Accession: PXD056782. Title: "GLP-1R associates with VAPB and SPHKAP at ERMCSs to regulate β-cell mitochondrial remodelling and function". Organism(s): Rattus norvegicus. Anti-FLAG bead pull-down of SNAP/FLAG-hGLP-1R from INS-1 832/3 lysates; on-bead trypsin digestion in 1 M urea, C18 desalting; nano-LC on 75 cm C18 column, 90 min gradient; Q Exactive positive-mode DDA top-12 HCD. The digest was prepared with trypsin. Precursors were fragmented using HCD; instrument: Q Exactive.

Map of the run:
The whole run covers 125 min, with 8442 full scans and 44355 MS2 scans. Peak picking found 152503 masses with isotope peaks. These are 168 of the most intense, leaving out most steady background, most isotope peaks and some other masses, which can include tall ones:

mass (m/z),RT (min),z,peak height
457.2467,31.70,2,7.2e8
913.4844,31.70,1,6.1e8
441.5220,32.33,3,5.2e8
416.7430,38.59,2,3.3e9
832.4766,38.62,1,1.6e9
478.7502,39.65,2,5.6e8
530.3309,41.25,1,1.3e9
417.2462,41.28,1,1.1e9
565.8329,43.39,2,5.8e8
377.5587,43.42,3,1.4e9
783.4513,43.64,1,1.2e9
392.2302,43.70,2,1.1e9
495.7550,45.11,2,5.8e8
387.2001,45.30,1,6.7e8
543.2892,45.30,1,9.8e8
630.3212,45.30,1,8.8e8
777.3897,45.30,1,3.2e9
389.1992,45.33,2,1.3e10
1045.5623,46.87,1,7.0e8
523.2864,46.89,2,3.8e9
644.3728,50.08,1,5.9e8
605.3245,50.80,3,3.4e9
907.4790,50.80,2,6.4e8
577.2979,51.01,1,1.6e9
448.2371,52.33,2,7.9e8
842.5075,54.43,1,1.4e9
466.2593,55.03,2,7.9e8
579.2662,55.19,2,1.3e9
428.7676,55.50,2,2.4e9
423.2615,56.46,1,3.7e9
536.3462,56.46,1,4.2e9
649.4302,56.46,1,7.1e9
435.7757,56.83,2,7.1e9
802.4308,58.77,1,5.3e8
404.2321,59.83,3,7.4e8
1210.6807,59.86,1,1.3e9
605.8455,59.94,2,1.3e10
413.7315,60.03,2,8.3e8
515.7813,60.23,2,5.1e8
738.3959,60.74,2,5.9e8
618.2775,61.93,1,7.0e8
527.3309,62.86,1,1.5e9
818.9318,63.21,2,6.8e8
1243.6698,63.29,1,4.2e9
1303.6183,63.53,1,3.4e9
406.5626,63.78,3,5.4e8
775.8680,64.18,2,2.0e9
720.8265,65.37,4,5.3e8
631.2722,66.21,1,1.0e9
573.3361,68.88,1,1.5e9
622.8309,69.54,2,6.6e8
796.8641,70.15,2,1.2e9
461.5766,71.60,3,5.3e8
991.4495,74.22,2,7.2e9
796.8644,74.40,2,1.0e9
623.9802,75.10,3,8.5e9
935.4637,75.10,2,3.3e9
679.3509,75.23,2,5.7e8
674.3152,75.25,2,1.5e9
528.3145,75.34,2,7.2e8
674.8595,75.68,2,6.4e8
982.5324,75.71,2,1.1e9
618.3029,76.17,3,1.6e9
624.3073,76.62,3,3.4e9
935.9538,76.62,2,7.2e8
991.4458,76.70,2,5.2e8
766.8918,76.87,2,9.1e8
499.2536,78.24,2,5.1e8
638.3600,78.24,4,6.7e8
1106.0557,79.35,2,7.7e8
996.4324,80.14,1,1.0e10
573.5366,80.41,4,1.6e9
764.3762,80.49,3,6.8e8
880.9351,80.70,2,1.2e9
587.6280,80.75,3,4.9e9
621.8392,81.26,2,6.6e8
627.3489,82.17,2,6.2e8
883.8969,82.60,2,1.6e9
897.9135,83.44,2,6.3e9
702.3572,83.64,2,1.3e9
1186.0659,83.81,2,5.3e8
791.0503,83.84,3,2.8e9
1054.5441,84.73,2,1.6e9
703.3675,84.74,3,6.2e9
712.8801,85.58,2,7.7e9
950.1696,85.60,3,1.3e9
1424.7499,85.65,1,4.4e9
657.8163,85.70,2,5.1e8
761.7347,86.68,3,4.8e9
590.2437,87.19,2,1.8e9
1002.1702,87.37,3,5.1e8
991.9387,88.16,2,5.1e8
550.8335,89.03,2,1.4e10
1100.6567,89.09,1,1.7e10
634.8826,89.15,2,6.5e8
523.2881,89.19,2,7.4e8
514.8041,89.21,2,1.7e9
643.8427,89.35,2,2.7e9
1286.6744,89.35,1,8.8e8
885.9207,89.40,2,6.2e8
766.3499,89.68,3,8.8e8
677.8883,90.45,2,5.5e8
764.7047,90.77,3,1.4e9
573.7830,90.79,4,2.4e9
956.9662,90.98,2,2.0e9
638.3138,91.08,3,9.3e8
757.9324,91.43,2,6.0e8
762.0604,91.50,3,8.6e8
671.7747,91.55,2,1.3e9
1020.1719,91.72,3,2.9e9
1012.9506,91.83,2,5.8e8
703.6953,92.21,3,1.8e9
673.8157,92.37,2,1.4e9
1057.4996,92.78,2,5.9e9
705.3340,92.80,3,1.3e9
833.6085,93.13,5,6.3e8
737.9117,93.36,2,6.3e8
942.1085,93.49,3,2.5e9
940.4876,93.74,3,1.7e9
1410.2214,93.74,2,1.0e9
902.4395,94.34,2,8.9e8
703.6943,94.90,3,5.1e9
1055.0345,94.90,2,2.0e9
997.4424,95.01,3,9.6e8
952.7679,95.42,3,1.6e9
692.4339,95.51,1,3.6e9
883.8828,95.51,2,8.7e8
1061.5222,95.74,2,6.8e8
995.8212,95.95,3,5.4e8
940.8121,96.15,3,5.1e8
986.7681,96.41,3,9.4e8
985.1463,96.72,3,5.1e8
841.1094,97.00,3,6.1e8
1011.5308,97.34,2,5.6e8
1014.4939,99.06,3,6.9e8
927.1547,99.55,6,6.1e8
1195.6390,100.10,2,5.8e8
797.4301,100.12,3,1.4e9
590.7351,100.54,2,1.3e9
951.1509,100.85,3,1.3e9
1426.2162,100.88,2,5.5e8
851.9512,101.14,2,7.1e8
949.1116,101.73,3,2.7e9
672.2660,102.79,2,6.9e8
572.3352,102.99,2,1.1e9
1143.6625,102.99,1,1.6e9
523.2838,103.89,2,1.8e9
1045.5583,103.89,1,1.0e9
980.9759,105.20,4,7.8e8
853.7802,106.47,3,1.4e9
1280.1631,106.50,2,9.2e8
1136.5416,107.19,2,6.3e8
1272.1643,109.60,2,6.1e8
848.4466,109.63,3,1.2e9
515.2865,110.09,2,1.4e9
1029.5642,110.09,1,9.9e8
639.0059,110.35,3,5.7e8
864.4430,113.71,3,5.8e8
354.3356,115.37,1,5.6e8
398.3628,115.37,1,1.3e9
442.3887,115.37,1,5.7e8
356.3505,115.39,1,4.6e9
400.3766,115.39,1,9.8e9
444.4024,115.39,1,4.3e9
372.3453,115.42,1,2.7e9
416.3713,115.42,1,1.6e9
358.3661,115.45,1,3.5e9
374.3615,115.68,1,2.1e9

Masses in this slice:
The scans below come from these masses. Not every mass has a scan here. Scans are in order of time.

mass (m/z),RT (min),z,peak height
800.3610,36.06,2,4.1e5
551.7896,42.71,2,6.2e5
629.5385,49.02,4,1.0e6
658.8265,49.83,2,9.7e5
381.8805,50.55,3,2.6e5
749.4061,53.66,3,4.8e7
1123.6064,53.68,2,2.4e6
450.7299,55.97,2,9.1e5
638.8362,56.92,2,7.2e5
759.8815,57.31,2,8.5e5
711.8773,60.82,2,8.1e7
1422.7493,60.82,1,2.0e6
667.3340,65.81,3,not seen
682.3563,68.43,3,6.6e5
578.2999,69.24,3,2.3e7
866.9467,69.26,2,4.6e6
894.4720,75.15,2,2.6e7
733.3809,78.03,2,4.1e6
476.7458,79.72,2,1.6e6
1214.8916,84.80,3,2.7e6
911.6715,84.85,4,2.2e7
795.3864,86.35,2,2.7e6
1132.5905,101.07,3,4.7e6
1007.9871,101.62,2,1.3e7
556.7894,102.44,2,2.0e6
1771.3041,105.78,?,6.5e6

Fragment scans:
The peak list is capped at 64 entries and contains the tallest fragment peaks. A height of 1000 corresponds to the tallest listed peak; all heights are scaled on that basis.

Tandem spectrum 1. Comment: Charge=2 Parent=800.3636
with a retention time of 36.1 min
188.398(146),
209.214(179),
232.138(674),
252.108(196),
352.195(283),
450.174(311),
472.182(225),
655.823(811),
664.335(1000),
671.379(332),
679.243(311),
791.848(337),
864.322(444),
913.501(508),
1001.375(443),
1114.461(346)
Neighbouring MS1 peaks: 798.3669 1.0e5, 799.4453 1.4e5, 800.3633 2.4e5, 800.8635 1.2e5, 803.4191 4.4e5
Top hit: LKEDLHNANDCDGR - fairly high, 90%
What each peak is: 232.14 y2, 450.17 y4, 679.24 y6, 864.32 y8, 1001.38 y9, 1114.46 y10, 791.85 prec-NH3++, 252.11 HN internal

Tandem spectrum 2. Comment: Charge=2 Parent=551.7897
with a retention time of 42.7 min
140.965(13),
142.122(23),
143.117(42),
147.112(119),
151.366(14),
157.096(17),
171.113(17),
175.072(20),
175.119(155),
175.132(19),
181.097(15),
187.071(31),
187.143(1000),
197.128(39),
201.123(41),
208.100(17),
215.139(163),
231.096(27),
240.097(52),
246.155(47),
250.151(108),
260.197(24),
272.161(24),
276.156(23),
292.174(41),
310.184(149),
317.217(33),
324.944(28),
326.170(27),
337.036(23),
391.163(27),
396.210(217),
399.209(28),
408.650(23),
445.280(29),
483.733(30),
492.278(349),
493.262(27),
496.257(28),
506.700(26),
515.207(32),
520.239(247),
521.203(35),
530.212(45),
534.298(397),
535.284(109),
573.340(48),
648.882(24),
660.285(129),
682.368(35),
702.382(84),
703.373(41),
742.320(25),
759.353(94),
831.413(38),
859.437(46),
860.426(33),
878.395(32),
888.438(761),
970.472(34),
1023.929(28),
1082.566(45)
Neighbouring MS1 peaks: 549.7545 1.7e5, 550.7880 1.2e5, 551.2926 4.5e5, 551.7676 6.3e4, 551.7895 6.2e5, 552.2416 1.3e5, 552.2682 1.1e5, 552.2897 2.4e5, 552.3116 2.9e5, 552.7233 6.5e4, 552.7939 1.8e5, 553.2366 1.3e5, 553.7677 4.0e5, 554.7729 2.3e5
Top hit: TLGEEQQGIK - high, 99%
What each peak is: 147.11 y1, 260.20 y2, 317.22 y3, 445.28 y4, 573.34 y5, 702.38 y6, 831.41 y7, 888.44 y8, 215.14 b2, 272.16 b3, 197.13 b2-H2O, 187.14 a2, 143.12 LG-CO internal, 171.11 LG internal, 187.07 GE internal, 515.21 EEQQ internal

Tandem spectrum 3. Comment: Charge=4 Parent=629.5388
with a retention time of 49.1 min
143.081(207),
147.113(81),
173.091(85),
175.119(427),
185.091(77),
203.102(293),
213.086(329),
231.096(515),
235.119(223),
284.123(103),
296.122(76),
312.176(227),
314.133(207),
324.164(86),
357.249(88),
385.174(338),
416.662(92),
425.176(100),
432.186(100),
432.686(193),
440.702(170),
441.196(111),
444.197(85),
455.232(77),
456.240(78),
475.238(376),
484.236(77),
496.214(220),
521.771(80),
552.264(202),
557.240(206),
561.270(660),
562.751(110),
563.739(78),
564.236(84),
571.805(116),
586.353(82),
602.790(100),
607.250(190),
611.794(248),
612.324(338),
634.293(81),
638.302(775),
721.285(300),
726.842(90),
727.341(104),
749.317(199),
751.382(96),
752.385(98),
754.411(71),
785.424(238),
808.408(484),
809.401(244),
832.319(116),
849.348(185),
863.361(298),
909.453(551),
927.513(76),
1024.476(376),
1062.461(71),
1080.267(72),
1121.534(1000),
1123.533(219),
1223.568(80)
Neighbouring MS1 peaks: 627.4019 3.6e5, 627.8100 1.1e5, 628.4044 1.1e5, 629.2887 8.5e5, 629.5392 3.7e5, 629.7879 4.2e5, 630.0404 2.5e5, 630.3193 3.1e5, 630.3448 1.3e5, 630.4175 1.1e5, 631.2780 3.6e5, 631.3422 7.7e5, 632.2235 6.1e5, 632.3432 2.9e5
Top hit: AAPHQEDNQATETPDTGLYYHR via the M+1 peak - high, 99%
What each peak is: 175.12 y1, 312.18 y2, 475.24 y3, 638.30 y4, 751.38 y5, 808.41 y6, 909.45 y7, 455.23 y7++, 1024.48 y8, 1121.53 y9, 561.27 y9++, 611.79 y10++, 726.84 y12++, 143.08 b2, 634.29 b6, 749.32 b7, 863.36 b8, 432.19 b8++, 496.21 b9++, 1062.46 b10, 552.26 y9-H2O++, 602.79 y10-H2O++, 173.09 AT internal, 185.09 PD-CO internal, 203.10 TE-CO internal, 213.09 PD internal, 231.10 TE internal, 235.12 PH internal, 296.12 TPD-H2O internal, 314.13 TPD internal, 484.24 PDTGL internal, 721.29 PHQEDN internal, 432.69 b8++ isotope, 727.34 y12++ isotope, 752.39 y5 isotope

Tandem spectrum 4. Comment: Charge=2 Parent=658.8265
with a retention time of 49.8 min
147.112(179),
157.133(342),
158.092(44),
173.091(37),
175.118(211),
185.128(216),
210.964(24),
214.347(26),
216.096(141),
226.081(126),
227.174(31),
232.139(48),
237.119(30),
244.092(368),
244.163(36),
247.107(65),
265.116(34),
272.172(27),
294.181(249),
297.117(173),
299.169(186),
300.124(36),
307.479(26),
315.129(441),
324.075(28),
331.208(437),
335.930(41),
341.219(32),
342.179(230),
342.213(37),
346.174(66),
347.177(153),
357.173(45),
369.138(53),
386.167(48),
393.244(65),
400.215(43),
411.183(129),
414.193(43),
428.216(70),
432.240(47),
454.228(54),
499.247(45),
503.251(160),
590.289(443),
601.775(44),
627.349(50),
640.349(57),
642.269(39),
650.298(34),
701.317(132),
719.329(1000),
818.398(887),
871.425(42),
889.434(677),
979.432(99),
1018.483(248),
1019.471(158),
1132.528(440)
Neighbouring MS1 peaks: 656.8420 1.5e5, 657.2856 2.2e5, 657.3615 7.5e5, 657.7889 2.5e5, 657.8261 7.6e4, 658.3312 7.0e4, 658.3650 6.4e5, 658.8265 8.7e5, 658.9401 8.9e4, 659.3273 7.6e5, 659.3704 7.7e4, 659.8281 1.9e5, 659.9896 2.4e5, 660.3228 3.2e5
Top hit: AINEAVESGDVGR - high, 99%
What each peak is: 175.12 y1, 232.14 y2, 331.21 y3, 503.25 y5, 590.29 y6, 719.33 y7, 818.40 y8, 889.43 y9, 1018.48 y10, 1132.53 y11, 185.13 b2, 299.17 b3, 428.22 b4, 499.25 b5, 871.43 b9, 158.09 y1-NH3, 701.32 y7-H2O, 411.18 b4-NH3, 157.13 a2, 400.22 a4, 216.10 NE-CO internal, 226.08 NE-H2O internal, 244.09 NE internal, 297.12 NEA-H2O internal, 315.13 NEA internal

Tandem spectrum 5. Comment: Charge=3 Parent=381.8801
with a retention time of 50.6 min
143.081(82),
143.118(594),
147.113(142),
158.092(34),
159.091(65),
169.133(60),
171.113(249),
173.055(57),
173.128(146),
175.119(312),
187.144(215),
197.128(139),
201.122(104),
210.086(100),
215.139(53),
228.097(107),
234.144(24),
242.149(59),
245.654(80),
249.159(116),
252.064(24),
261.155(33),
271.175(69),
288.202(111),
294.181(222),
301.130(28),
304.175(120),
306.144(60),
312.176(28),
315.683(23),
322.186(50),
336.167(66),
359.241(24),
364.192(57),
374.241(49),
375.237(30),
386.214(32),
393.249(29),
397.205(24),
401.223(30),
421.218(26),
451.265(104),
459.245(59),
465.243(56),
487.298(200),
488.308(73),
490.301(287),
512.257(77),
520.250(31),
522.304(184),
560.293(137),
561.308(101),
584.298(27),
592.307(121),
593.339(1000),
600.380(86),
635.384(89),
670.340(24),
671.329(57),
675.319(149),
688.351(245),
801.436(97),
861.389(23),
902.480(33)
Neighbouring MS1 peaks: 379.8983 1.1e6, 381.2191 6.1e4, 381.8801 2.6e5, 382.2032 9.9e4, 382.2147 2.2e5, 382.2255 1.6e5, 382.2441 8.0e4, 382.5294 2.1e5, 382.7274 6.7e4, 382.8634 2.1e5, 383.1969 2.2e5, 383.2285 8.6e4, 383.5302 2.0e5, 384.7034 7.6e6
Top hit: AAVTIQTHFR - high, 99%
What each peak is: 175.12 y1, 322.19 y2, 459.25 y3, 560.29 y4, 688.35 y5, 801.44 y6, 401.22 y6++, 902.48 y7, 143.08 b2, 242.15 b3, 158.09 y1-NH3, 304.18 y2-H2O, 670.34 y5-H2O, 671.33 y5-NH3, 336.17 y5-NH3++

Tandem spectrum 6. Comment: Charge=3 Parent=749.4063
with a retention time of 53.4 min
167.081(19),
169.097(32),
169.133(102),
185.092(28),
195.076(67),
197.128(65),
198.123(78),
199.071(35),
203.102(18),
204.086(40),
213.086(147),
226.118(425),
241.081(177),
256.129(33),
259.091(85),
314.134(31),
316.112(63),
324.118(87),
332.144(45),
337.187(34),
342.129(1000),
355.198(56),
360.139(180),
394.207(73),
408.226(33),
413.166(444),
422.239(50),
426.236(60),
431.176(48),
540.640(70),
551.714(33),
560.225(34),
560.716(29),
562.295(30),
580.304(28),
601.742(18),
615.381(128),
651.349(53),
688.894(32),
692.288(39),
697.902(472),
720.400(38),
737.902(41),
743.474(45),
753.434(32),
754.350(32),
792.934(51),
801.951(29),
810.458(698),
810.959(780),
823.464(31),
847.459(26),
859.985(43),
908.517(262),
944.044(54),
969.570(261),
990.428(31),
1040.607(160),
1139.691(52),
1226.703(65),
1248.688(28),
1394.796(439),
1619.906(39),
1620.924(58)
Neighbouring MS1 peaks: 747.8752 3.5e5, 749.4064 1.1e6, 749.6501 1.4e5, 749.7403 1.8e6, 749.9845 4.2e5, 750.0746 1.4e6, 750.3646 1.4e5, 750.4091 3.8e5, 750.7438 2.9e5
Top hit: [+42.0106]-SETAPVPQPASVAPEKPAATKK - high, 99%
What each peak is: 615.38 y6, 743.47 y7, 969.57 y9, 1040.61 y10, 1226.70 y12, 1394.80 y14, 697.90 y14++, 1619.91 y16, 810.46 y16++, 859.99 y17++, 908.52 y18++, 944.04 y19++, 259.09 b2, 360.14 b3, 431.18 b4, 688.89 y14-H2O++, 801.95 y16-NH3++, 241.08 b2-H2O, 342.13 b3-H2O, 413.17 b4-H2O, 332.14 a3, 169.10 AP internal, 169.13 PV-CO internal, 197.13 PV internal, 198.12 PQ-CO internal, 226.12 PQ internal, 256.13 PAS internal, 337.19 PEK-H2O internal, 355.20 PEK internal, 394.21 PQPA internal, 422.24 PVPQ internal, 426.24 APEK internal, 580.30 PQPASV internal, 810.96 y16++ isotope

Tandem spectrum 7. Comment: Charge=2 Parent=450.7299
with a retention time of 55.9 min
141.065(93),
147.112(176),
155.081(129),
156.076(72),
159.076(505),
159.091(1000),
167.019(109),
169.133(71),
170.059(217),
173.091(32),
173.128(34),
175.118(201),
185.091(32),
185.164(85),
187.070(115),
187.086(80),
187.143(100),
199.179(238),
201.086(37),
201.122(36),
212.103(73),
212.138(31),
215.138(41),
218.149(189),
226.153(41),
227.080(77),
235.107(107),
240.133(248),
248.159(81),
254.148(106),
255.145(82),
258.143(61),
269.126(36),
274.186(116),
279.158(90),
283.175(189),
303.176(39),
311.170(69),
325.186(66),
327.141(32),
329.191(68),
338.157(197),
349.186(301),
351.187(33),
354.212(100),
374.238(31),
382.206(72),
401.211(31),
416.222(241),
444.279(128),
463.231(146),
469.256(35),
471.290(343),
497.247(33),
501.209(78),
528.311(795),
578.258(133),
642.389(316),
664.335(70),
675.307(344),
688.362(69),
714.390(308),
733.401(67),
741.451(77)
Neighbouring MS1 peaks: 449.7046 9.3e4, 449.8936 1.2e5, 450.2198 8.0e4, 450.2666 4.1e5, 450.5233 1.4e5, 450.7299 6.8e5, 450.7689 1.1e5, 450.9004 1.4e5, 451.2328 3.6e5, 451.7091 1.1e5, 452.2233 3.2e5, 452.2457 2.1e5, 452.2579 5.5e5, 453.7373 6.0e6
Top hit: DAWGPGVAK - fairly high, 90%
What each peak is: 147.11 y1, 218.15 y2, 374.24 y4, 471.29 y5, 528.31 y6, 714.39 y7, 187.07 b2, 201.12 y2-NH3, 349.19 y7-NH3++, 159.08 a2, 155.08 GP internal, 212.10 GPG internal, 254.15 PGV internal, 311.17 GPGV internal, 325.19 PGVA internal, 159.09 W immonium

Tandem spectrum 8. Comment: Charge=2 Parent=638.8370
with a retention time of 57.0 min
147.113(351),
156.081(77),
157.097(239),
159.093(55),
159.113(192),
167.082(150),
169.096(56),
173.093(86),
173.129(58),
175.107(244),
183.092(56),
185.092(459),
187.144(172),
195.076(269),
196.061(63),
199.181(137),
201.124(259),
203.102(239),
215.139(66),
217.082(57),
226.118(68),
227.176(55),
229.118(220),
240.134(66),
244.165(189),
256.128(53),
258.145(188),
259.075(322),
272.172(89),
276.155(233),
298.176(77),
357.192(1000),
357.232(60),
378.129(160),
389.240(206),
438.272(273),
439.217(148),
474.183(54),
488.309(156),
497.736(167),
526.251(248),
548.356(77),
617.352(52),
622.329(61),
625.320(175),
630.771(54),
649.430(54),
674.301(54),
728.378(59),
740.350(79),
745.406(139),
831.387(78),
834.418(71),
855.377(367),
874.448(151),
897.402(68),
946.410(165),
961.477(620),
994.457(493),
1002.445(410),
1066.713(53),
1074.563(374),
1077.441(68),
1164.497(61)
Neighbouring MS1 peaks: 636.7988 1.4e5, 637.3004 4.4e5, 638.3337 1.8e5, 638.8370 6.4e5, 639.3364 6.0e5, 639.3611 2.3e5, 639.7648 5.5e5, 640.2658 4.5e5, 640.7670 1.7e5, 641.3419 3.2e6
Top hit: TTLSEQEVLEK - high, 99%
What each peak is: 147.11 y1, 276.16 y2, 389.24 y3, 488.31 y4, 617.35 y5, 745.41 y6, 874.45 y7, 961.48 y8, 1074.56 y9, 203.10 b2, 258.15 y2-H2O, 728.38 y6-NH3, 185.09 b2-H2O, 298.18 b3-H2O, 175.11 a2, 474.18 SEQE internal

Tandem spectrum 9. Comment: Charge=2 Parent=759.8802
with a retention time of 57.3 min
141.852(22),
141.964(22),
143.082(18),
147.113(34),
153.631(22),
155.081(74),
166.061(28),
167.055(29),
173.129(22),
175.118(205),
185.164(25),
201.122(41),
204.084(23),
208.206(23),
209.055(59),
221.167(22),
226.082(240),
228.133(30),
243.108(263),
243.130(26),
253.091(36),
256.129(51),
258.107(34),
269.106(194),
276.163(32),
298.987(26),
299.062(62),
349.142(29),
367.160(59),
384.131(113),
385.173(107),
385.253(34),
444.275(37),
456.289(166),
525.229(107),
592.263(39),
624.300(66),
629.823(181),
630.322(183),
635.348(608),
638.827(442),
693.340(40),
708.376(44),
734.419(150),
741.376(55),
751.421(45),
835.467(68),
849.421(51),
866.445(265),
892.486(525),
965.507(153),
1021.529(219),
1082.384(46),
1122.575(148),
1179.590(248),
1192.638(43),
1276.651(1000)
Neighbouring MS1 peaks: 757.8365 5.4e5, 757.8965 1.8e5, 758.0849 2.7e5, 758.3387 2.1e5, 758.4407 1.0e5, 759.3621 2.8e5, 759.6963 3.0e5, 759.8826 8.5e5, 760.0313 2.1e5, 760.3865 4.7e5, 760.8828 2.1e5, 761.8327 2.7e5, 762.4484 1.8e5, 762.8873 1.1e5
Top hit: NQPGTEGTVPYVTR - high, 99%
What each peak is: 175.12 y1, 276.16 y2, 635.35 y5, 734.42 y6, 835.47 y7, 892.49 y8, 1021.53 y9, 1122.58 y10, 1179.59 y11, 1276.65 y12, 638.83 y12++, 243.11 b2, 629.82 y12-H2O++, 630.32 y12-NH3++, 226.08 b2-NH3, 155.08 PG internal, 173.13 TV-CO internal, 201.12 TV internal, 256.13 PGT internal, 385.17 PGTE internal

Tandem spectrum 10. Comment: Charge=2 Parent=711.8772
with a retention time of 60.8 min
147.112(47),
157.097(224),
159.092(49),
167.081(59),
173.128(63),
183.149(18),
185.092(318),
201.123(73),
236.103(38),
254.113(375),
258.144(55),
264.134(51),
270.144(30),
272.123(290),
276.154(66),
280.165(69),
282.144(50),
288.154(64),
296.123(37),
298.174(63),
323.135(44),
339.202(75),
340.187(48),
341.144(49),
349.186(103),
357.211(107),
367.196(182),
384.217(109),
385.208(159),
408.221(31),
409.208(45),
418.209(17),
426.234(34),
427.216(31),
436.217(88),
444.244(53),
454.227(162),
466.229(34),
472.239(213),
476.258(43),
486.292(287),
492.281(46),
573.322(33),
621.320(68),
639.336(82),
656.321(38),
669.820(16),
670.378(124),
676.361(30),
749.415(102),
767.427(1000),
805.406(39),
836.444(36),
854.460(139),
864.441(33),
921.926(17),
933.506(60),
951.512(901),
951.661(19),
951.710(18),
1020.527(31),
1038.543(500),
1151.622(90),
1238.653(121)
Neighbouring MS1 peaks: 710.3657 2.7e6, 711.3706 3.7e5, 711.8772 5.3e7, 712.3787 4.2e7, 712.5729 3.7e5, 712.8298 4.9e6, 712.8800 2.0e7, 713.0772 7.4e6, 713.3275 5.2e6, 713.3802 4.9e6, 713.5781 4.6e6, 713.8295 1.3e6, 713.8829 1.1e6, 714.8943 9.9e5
Top hit: SPSLSPSPPSPIEK - high, 99%
What each peak is: 147.11 y1, 276.15 y2, 486.29 y4, 573.32 y5, 670.38 y6, 767.43 y7, 384.22 y7++, 854.46 y8, 951.51 y9, 476.26 y9++, 1038.54 y10, 1151.62 y11, 1238.65 y12, 185.09 b2, 272.12 b3, 385.21 b4, 472.24 b5, 656.32 b7, 258.14 y2-H2O, 749.42 y7-H2O, 836.44 y8-H2O, 933.51 y9-H2O, 1020.53 y10-H2O, 167.08 b2-H2O, 254.11 b3-H2O, 367.20 b4-H2O, 454.23 b5-H2O, 157.10 a2, 357.21 a4, 444.24 a5, 173.13 SL-CO internal, 201.12 SL internal, 264.13 PSP-H2O internal, 270.14 SLS-H2O internal, 280.17 PSL-H2O internal, 282.14 PSP internal, 288.15 SLS internal, 298.17 PSL internal, 340.19 PIE internal, 427.22 SPIE internal, 466.23 PSPPS internal, 492.28 PPSPI internal, 621.32 PPSPIE internal

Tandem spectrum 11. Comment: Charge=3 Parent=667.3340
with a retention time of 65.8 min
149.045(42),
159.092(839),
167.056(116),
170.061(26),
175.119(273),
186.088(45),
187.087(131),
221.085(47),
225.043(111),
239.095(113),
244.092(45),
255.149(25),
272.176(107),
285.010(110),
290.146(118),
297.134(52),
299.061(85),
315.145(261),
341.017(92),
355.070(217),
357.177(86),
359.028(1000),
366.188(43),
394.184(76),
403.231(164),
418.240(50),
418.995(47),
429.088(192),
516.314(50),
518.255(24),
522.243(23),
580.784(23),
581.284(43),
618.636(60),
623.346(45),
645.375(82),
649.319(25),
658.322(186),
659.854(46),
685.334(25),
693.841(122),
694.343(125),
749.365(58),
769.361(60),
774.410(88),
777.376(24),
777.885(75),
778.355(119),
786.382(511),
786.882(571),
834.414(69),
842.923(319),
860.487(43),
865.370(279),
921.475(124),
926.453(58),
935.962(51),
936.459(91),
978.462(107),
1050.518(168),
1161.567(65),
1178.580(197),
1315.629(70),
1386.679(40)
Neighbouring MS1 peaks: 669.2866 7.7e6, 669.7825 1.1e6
Top hit: GAWLGQAHQEFENLKDR via the M+1 peak - high, 99%
What each peak is: 175.12 y1, 290.15 y2, 418.24 y3, 774.41 y6, 921.48 y7, 1050.52 y8, 1178.58 y9, 1315.63 y10, 658.32 y10++, 1386.68 y11, 693.84 y11++, 786.38 y13++, 842.92 y14++, 935.96 y15++, 315.15 b3, 580.78 y9-H2O++, 581.28 y9-NH3++, 649.32 y10-H2O++, 685.33 y11-NH3++, 777.38 y13-H2O++, 834.41 y14-NH3++, 297.13 b3-H2O, 186.09 GQ internal, 244.09 EN internal, 357.18 ENL internal, 394.18 GQAH internal, 159.09 W immonium, 694.34 y11++ isotope, 777.89 y13-H2O++ isotope, 786.88 y13++ isotope, 936.46 y15++ isotope

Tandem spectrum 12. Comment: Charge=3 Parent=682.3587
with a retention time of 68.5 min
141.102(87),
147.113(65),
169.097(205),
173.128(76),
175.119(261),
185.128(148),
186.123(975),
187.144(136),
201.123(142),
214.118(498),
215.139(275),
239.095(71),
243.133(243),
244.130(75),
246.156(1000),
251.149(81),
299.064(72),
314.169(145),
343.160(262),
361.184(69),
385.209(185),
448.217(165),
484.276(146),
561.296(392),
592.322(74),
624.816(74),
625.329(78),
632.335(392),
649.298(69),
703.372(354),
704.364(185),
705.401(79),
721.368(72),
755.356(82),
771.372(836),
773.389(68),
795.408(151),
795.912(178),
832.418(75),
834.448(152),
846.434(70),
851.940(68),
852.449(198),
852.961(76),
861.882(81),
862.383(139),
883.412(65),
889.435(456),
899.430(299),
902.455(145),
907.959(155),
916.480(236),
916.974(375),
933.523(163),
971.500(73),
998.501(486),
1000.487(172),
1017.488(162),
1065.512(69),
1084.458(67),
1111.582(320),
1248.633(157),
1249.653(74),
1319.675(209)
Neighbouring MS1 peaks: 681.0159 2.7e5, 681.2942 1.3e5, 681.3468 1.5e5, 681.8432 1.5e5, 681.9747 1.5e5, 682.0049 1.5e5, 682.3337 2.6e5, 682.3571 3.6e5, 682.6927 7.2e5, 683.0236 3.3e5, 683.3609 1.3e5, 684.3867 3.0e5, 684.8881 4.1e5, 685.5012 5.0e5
Top hit: NVELNGVAHLVQPNQADAR - high, 99%
What each peak is: 175.12 y1, 246.16 y2, 361.18 y3, 771.37 y7, 899.43 y8, 998.50 y9, 1111.58 y10, 1248.63 y11, 624.82 y11++, 1319.68 y12, 795.41 y15++, 851.94 y16++, 916.48 y17++, 214.12 b2, 343.16 b3, 907.96 y17-NH3++, 186.12 a2, 215.14 EL-CO internal, 243.13 EL internal, 251.15 HL internal, 795.91 y15++ isotope, 916.97 y17++ isotope

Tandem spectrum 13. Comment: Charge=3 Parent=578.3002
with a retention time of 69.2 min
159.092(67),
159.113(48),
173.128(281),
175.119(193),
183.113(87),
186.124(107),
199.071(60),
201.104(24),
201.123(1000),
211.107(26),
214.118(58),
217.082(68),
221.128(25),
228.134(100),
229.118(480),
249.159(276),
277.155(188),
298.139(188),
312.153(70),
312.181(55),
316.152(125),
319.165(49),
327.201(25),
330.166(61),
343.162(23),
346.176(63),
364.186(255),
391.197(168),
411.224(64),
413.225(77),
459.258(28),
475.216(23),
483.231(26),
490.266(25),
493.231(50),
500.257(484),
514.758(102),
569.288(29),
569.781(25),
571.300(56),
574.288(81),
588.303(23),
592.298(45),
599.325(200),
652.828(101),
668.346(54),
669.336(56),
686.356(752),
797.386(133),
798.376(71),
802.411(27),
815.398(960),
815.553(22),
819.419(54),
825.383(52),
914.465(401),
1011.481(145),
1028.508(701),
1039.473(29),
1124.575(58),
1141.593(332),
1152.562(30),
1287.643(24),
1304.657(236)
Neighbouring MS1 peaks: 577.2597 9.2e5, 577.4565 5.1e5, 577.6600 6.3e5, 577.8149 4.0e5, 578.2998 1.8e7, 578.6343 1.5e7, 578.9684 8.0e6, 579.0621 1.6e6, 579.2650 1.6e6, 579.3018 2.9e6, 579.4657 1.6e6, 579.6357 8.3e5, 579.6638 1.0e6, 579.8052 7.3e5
Top hit: VESIYLNVESVSTHR - high, 99%
What each peak is: 175.12 y1, 312.18 y2, 413.23 y3, 500.26 y4, 599.33 y5, 686.36 y6, 815.40 y7, 914.47 y8, 1028.51 y9, 514.76 y9++, 1141.59 y10, 571.30 y10++, 1304.66 y11, 652.83 y11++, 229.12 b2, 316.15 b3, 592.30 b5, 819.42 b7, 483.23 y4-NH3, 668.35 y6-H2O, 669.34 y6-NH3, 797.39 y7-H2O, 798.38 y7-NH3, 1011.48 y9-NH3, 1124.58 y10-NH3, 211.11 b2-H2O, 298.14 b3-H2O, 411.22 b4-H2O, 574.29 b5-H2O, 201.12 a2, 186.12 NV-CO internal, 199.07 ES-H2O internal, 214.12 NV internal, 217.08 ES internal, 228.13 LN internal, 249.16 IY-CO internal, 277.16 IY internal, 312.15 ESI-H2O internal, 327.20 LNV internal, 330.17 ESI internal, 343.16 NVE internal, 346.18 SIY-H2O internal, 364.19 SIY internal, 391.20 YLN internal, 490.27 YLNV internal, 493.23 ESIY internal

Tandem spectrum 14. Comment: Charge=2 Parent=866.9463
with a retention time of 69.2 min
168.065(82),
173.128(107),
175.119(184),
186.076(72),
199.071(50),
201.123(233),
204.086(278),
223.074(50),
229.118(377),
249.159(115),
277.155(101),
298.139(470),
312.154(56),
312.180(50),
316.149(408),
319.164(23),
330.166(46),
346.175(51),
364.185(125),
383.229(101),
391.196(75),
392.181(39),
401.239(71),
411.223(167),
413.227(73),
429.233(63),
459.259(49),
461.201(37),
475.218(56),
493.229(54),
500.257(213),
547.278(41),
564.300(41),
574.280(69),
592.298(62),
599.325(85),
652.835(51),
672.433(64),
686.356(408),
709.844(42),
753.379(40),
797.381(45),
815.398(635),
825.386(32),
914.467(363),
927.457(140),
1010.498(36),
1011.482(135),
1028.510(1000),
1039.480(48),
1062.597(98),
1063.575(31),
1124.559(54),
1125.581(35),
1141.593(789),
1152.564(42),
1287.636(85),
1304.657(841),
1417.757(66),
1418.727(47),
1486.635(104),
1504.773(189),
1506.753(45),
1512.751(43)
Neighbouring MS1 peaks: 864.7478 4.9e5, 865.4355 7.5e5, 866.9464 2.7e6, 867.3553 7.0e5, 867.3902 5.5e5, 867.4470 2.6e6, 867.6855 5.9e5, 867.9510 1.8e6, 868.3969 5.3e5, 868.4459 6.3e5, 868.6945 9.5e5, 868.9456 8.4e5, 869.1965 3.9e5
Same neutral mass as scan 13, in a different charge state and at about the same time. Recurring here: that scan's y5, y6, y7, y8, y9, y10, y11 and y11++.
Top hit: VESIYLNVESVSTHR - high, 99%
What each peak is: 175.12 y1, 312.18 y2, 413.23 y3, 500.26 y4, 599.33 y5, 686.36 y6, 815.40 y7, 914.47 y8, 1028.51 y9, 1141.59 y10, 1304.66 y11, 652.84 y11++, 1504.77 y13, 229.12 b2, 316.15 b3, 429.23 b4, 592.30 b5, 1010.50 y9-H2O, 1011.48 y9-NH3, 1124.56 y10-NH3, 1287.64 y11-NH3, 298.14 b3-H2O, 411.22 b4-H2O, 201.12 a2, 401.24 a4, 564.30 a5, 249.16 IY-CO internal, 277.16 IY internal, 312.15 ESI-H2O internal, 330.17 ESI internal, 346.18 SIY-H2O internal, 364.19 SIY internal, 391.20 YLN internal, 493.23 ESIY internal

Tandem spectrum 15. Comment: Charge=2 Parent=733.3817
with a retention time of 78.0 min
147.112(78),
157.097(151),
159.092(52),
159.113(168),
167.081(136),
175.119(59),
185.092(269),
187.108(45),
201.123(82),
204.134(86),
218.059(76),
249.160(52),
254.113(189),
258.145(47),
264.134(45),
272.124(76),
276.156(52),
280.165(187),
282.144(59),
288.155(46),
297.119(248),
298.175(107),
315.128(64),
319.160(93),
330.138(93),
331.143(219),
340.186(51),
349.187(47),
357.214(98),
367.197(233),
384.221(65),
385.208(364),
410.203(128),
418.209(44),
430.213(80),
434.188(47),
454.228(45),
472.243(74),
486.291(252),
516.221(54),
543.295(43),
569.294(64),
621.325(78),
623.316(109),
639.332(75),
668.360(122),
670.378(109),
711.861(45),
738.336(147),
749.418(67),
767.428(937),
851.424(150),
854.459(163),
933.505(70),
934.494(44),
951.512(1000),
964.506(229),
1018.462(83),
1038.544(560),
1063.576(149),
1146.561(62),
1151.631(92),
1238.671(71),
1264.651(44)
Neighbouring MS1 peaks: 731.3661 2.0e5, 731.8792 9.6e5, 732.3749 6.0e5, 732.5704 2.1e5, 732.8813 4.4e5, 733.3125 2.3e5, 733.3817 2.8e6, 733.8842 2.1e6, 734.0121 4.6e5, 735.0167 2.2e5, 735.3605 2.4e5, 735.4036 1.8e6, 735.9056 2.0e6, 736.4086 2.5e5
Against scan 10, this peptide measures about 43.01 Da heavier. Recurring here: that scan's y4, y6, y7, y7++, y8, y9, y10 and y11. Shifted by that mass: that scan's b3 to 315.13.
Top hit: [+43.0058]-SPSLSPSPPSPIEK - fairly high, 85%
What each peak is: 147.11 y1, 276.16 y2, 486.29 y4, 670.38 y6, 767.43 y7, 384.22 y7++, 854.46 y8, 951.51 y9, 1038.54 y10, 1151.63 y11, 668.36 y13++, 315.13 b3, 258.15 y2-H2O, 749.42 y7-H2O, 933.51 y9-H2O, 934.49 y9-NH3, 297.12 b3-H2O, 410.20 b4-H2O, 157.10 PS-CO internal, 167.08 PS-H2O internal, 185.09 PS internal, 201.12 SL internal, 254.11 SPS-H2O internal, 264.13 PSP-H2O internal, 272.12 SPS internal, 280.17 PSL-H2O internal, 282.14 PSP internal, 288.16 SLS internal, 298.18 PSL internal, 340.19 PIE internal, 385.21 PSLS internal, 569.29 PSLSPS internal, 621.33 PPSPIE internal

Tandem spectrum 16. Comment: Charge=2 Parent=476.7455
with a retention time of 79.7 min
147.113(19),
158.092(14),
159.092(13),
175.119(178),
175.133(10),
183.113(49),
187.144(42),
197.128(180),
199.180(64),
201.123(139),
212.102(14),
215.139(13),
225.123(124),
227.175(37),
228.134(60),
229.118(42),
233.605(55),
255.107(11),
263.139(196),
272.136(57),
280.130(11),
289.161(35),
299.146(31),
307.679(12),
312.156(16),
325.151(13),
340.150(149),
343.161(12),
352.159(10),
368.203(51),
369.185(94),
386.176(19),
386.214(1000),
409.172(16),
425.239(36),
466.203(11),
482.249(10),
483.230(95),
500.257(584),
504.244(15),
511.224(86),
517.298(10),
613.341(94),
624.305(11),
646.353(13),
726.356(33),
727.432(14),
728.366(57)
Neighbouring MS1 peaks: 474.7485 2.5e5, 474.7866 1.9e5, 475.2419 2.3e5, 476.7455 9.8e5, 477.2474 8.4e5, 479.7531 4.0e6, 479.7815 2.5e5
Top hit: [-17.0265]-QLDLNPNR - high, 99%
What each peak is: 175.12 y1, 289.16 y2, 386.21 y3, 500.26 y4, 613.34 y5, 728.37 y6, 225.12 b2, 340.15 b3, 158.09 y1-NH3, 272.14 y2-NH3, 368.20 y3-H2O, 369.19 y3-NH3, 482.25 y4-H2O, 483.23 y4-NH3, 197.13 a2, 312.16 a3, 201.12 LD-CO internal, 212.10 NP internal, 228.13 LN internal, 229.12 LD internal, 343.16 DLN internal

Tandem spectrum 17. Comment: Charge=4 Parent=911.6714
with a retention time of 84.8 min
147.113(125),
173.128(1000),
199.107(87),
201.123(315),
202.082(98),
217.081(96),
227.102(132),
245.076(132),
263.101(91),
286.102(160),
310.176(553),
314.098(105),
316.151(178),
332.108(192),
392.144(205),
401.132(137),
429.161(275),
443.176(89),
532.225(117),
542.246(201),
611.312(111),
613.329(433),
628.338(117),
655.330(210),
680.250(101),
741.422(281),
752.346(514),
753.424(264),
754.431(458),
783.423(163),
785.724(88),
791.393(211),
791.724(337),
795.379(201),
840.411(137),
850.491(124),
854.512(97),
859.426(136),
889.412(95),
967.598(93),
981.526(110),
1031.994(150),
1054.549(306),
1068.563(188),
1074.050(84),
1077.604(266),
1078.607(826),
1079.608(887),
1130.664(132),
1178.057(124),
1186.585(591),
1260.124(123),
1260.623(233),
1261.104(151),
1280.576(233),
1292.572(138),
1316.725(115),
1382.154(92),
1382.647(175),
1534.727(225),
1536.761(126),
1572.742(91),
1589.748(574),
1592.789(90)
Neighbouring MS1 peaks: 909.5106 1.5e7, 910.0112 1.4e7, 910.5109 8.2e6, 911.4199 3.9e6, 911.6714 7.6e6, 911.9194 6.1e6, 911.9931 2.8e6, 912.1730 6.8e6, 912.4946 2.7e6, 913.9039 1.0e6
Top hit: SIDDTSNFDEFPESDILKPTVTTSNHPETDYK via the M+1 peak - fairly high, 90%
What each peak is: 147.11 y1, 310.18 y2, 752.35 y6, 889.41 y7, 1292.57 y11, 1589.75 y14, 795.38 y14++, 859.43 y15++, 1186.59 y21++, 791.39 y21+++, 1260.12 y22++, 840.41 y22+++, 1382.15 y24++, 201.12 b2, 316.15 b3, 532.23 b5, 173.13 a2, 314.10 DDT-H2O internal, 332.11 DDT internal, 392.14 FDE internal, 429.16 PESD internal, 443.18 PETD internal, 542.25 PESDI internal, 655.33 PESDIL internal, 791.72 y21+++ isotope, 1260.62 y22++ isotope, 1382.65 y24++ isotope

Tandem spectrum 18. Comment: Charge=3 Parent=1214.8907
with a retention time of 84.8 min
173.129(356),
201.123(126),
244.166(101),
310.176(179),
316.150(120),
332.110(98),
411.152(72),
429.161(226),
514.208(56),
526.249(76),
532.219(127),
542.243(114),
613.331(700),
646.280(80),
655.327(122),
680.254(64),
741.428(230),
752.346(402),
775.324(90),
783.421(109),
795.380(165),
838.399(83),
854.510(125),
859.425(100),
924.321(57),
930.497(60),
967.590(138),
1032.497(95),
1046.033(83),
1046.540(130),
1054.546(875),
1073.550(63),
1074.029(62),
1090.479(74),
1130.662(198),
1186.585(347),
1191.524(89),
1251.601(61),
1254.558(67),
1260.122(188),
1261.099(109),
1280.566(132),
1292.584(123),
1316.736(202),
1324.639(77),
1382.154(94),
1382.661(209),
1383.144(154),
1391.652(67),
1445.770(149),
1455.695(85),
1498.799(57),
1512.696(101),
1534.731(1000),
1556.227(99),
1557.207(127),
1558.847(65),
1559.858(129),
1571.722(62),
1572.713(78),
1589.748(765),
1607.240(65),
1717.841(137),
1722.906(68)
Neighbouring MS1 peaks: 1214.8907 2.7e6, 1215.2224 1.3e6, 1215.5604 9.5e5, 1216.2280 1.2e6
Top hit: SIDDTSNFDEFPESDILKPTVTTSNHPETDYK - high, 99%
What each peak is: 310.18 y2, 526.25 y4, 752.35 y6, 1090.48 y9, 1191.52 y10, 1292.58 y11, 1391.65 y12, 1589.75 y14, 795.38 y14++, 1717.84 y15, 859.43 y15++, 1073.55 y19++, 1186.59 y21++, 1260.12 y22++, 1324.64 y23++, 1382.15 y24++, 1455.70 y25++, 1512.70 y26++, 1556.23 y27++, 201.12 b2, 316.15 b3, 532.22 b5, 1571.72 y14-H2O, 1572.71 y14-NH3, 1251.60 y22-NH3++, 514.21 b5-H2O, 173.13 a2, 332.11 DDT internal, 429.16 PESD internal, 542.24 PESDI internal, 655.33 PESDIL internal, 1382.66 y24++ isotope

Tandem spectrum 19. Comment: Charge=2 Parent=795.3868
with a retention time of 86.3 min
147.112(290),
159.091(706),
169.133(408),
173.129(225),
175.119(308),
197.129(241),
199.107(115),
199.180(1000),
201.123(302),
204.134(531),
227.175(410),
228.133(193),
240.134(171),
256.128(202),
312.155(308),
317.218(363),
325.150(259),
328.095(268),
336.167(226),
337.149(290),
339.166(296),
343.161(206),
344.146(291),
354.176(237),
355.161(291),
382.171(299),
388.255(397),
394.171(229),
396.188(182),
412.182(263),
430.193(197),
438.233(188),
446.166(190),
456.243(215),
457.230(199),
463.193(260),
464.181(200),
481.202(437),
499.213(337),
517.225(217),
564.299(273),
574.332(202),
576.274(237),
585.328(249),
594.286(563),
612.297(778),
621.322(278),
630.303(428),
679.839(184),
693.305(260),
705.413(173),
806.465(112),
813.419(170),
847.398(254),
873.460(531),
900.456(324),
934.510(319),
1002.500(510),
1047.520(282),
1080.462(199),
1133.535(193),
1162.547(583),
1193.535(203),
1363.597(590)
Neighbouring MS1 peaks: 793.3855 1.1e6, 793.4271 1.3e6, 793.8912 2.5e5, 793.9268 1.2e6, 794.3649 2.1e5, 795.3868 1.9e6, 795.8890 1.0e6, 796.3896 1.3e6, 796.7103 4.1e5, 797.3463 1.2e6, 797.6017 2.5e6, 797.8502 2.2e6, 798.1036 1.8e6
Top hit: ILDDMEGNQWALGK - high, 99%
What each peak is: 147.11 y1, 204.13 y2, 317.22 y3, 388.26 y4, 574.33 y5, 873.46 y8, 1002.50 y9, 1133.54 y10, 1363.60 y12, 227.18 b2, 457.23 b4, 199.18 a2, 344.15 LDD internal, 159.09 W immonium

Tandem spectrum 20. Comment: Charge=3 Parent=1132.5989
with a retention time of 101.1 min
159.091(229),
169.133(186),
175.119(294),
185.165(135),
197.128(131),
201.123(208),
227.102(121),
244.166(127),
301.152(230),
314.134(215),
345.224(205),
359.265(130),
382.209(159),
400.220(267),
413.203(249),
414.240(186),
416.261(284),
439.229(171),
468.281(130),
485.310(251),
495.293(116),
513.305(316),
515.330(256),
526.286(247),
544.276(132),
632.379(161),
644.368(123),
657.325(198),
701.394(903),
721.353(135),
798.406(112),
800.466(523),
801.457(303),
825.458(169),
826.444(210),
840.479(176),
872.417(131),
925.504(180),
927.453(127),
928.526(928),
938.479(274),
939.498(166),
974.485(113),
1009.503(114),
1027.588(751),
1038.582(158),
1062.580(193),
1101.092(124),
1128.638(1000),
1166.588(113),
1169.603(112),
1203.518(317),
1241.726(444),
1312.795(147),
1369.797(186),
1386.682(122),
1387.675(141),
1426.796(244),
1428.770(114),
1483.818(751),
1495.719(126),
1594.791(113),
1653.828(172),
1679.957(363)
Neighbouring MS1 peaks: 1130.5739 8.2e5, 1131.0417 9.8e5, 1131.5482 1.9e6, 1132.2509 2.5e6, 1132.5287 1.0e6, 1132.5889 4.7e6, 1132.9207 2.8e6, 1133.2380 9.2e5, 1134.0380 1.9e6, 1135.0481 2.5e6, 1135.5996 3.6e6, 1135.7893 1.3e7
Top hit: VLSGGVPTDVLMGSASEDPVGGGALTVQVGEVAAVR via the M+1 peak - fairly high, 90%
What each peak is: 175.12 y1, 345.22 y3, 416.26 y4, 515.33 y5, 644.37 y6, 701.39 y7, 800.47 y8, 928.53 y9, 1027.59 y10, 1128.64 y11, 1241.73 y12, 1369.80 y14, 1426.80 y15, 1483.82 y16, 1679.96 y18, 840.48 y18++, 414.24 b5, 513.31 b6, 826.44 b9, 925.50 b10, 1038.58 b11, 1169.60 b12, 495.29 b6-H2O, 185.17 a2, 485.31 a6, 169.13 VP-CO internal, 197.13 VP internal, 201.12 LS internal, 301.15 SGGV internal, 314.13 PTD internal, 413.20 VPTD internal, 439.23 PVGGGA internal, 526.29 PTDVL internal, 657.33 PTDVLM internal

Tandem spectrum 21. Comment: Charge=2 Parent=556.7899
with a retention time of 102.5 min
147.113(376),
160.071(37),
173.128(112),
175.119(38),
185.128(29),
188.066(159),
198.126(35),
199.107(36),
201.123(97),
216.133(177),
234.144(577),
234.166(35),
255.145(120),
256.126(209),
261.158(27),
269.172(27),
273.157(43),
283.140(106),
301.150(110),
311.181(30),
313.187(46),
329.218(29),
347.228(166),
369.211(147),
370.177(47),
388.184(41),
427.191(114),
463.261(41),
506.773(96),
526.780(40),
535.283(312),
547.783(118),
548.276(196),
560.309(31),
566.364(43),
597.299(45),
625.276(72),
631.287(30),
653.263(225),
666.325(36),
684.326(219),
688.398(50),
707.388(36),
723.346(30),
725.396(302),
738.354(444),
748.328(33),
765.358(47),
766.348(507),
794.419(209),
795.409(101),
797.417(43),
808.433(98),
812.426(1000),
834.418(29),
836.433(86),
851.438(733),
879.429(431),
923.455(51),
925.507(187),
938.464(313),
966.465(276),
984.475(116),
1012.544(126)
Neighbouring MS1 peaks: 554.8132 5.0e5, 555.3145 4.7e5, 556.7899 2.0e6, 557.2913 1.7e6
Top hit: [+43.0058]-EWFFLISK - very low, 35%; or [+43.0058]-EWFFLLSK - very low, 35%
Mass alone cannot separate the I and L versions.
What each peak is, taking the likeliest candidate: 147.11 y1, 234.14 y2, 347.23 y3, 653.26 b4, 766.35 b5, 879.43 b6, 966.47 b7, 216.13 y2-H2O, 329.22 y3-H2O, 369.21 y6-NH3++, 748.33 b5-H2O, 625.28 a4, 738.35 a5, 851.44 a6, 938.46 a7, 547.78 prec-H2O++, 548.28 prec-NH3++

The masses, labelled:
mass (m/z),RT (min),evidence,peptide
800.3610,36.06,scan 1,LKEDLHNANDCDGR
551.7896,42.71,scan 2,TLGEEQQGIK
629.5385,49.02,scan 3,AAPHQEDNQATETPDTGLYYHR via the M+1 peak
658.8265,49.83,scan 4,AINEAVESGDVGR
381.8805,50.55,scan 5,AAVTIQTHFR
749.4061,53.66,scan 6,[+42.0106]-SETAPVPQPASVAPEKPAATKK
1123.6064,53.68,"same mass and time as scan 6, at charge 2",[+42.0106]-SETAPVPQPASVAPEKPAATKK
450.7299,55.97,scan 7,DAWGPGVAK
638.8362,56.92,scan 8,TTLSEQEVLEK
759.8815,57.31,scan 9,NQPGTEGTVPYVTR
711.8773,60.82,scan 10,SPSLSPSPPSPIEK
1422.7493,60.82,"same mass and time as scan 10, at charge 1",SPSLSPSPPSPIEK
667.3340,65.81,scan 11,GAWLGQAHQEFENLKDR via the M+1 peak
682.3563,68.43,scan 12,NVELNGVAHLVQPNQADAR
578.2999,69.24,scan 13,VESIYLNVESVSTHR
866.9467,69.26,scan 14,VESIYLNVESVSTHR
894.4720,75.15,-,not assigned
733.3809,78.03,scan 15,[+43.0058]-SPSLSPSPPSPIEK
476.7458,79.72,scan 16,[-17.0265]-QLDLNPNR
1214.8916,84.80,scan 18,SIDDTSNFDEFPESDILKPTVTTSNHPETDYK
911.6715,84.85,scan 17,SIDDTSNFDEFPESDILKPTVTTSNHPETDYK via the M+1 peak
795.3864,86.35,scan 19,ILDDMEGNQWALGK
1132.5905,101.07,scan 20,VLSGGVPTDVLMGSASEDPVGGGALTVQVGEVAAVR via the M+1 peak
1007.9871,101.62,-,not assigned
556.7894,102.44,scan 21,[+43.0058]-EWFFLISK (only a guess)
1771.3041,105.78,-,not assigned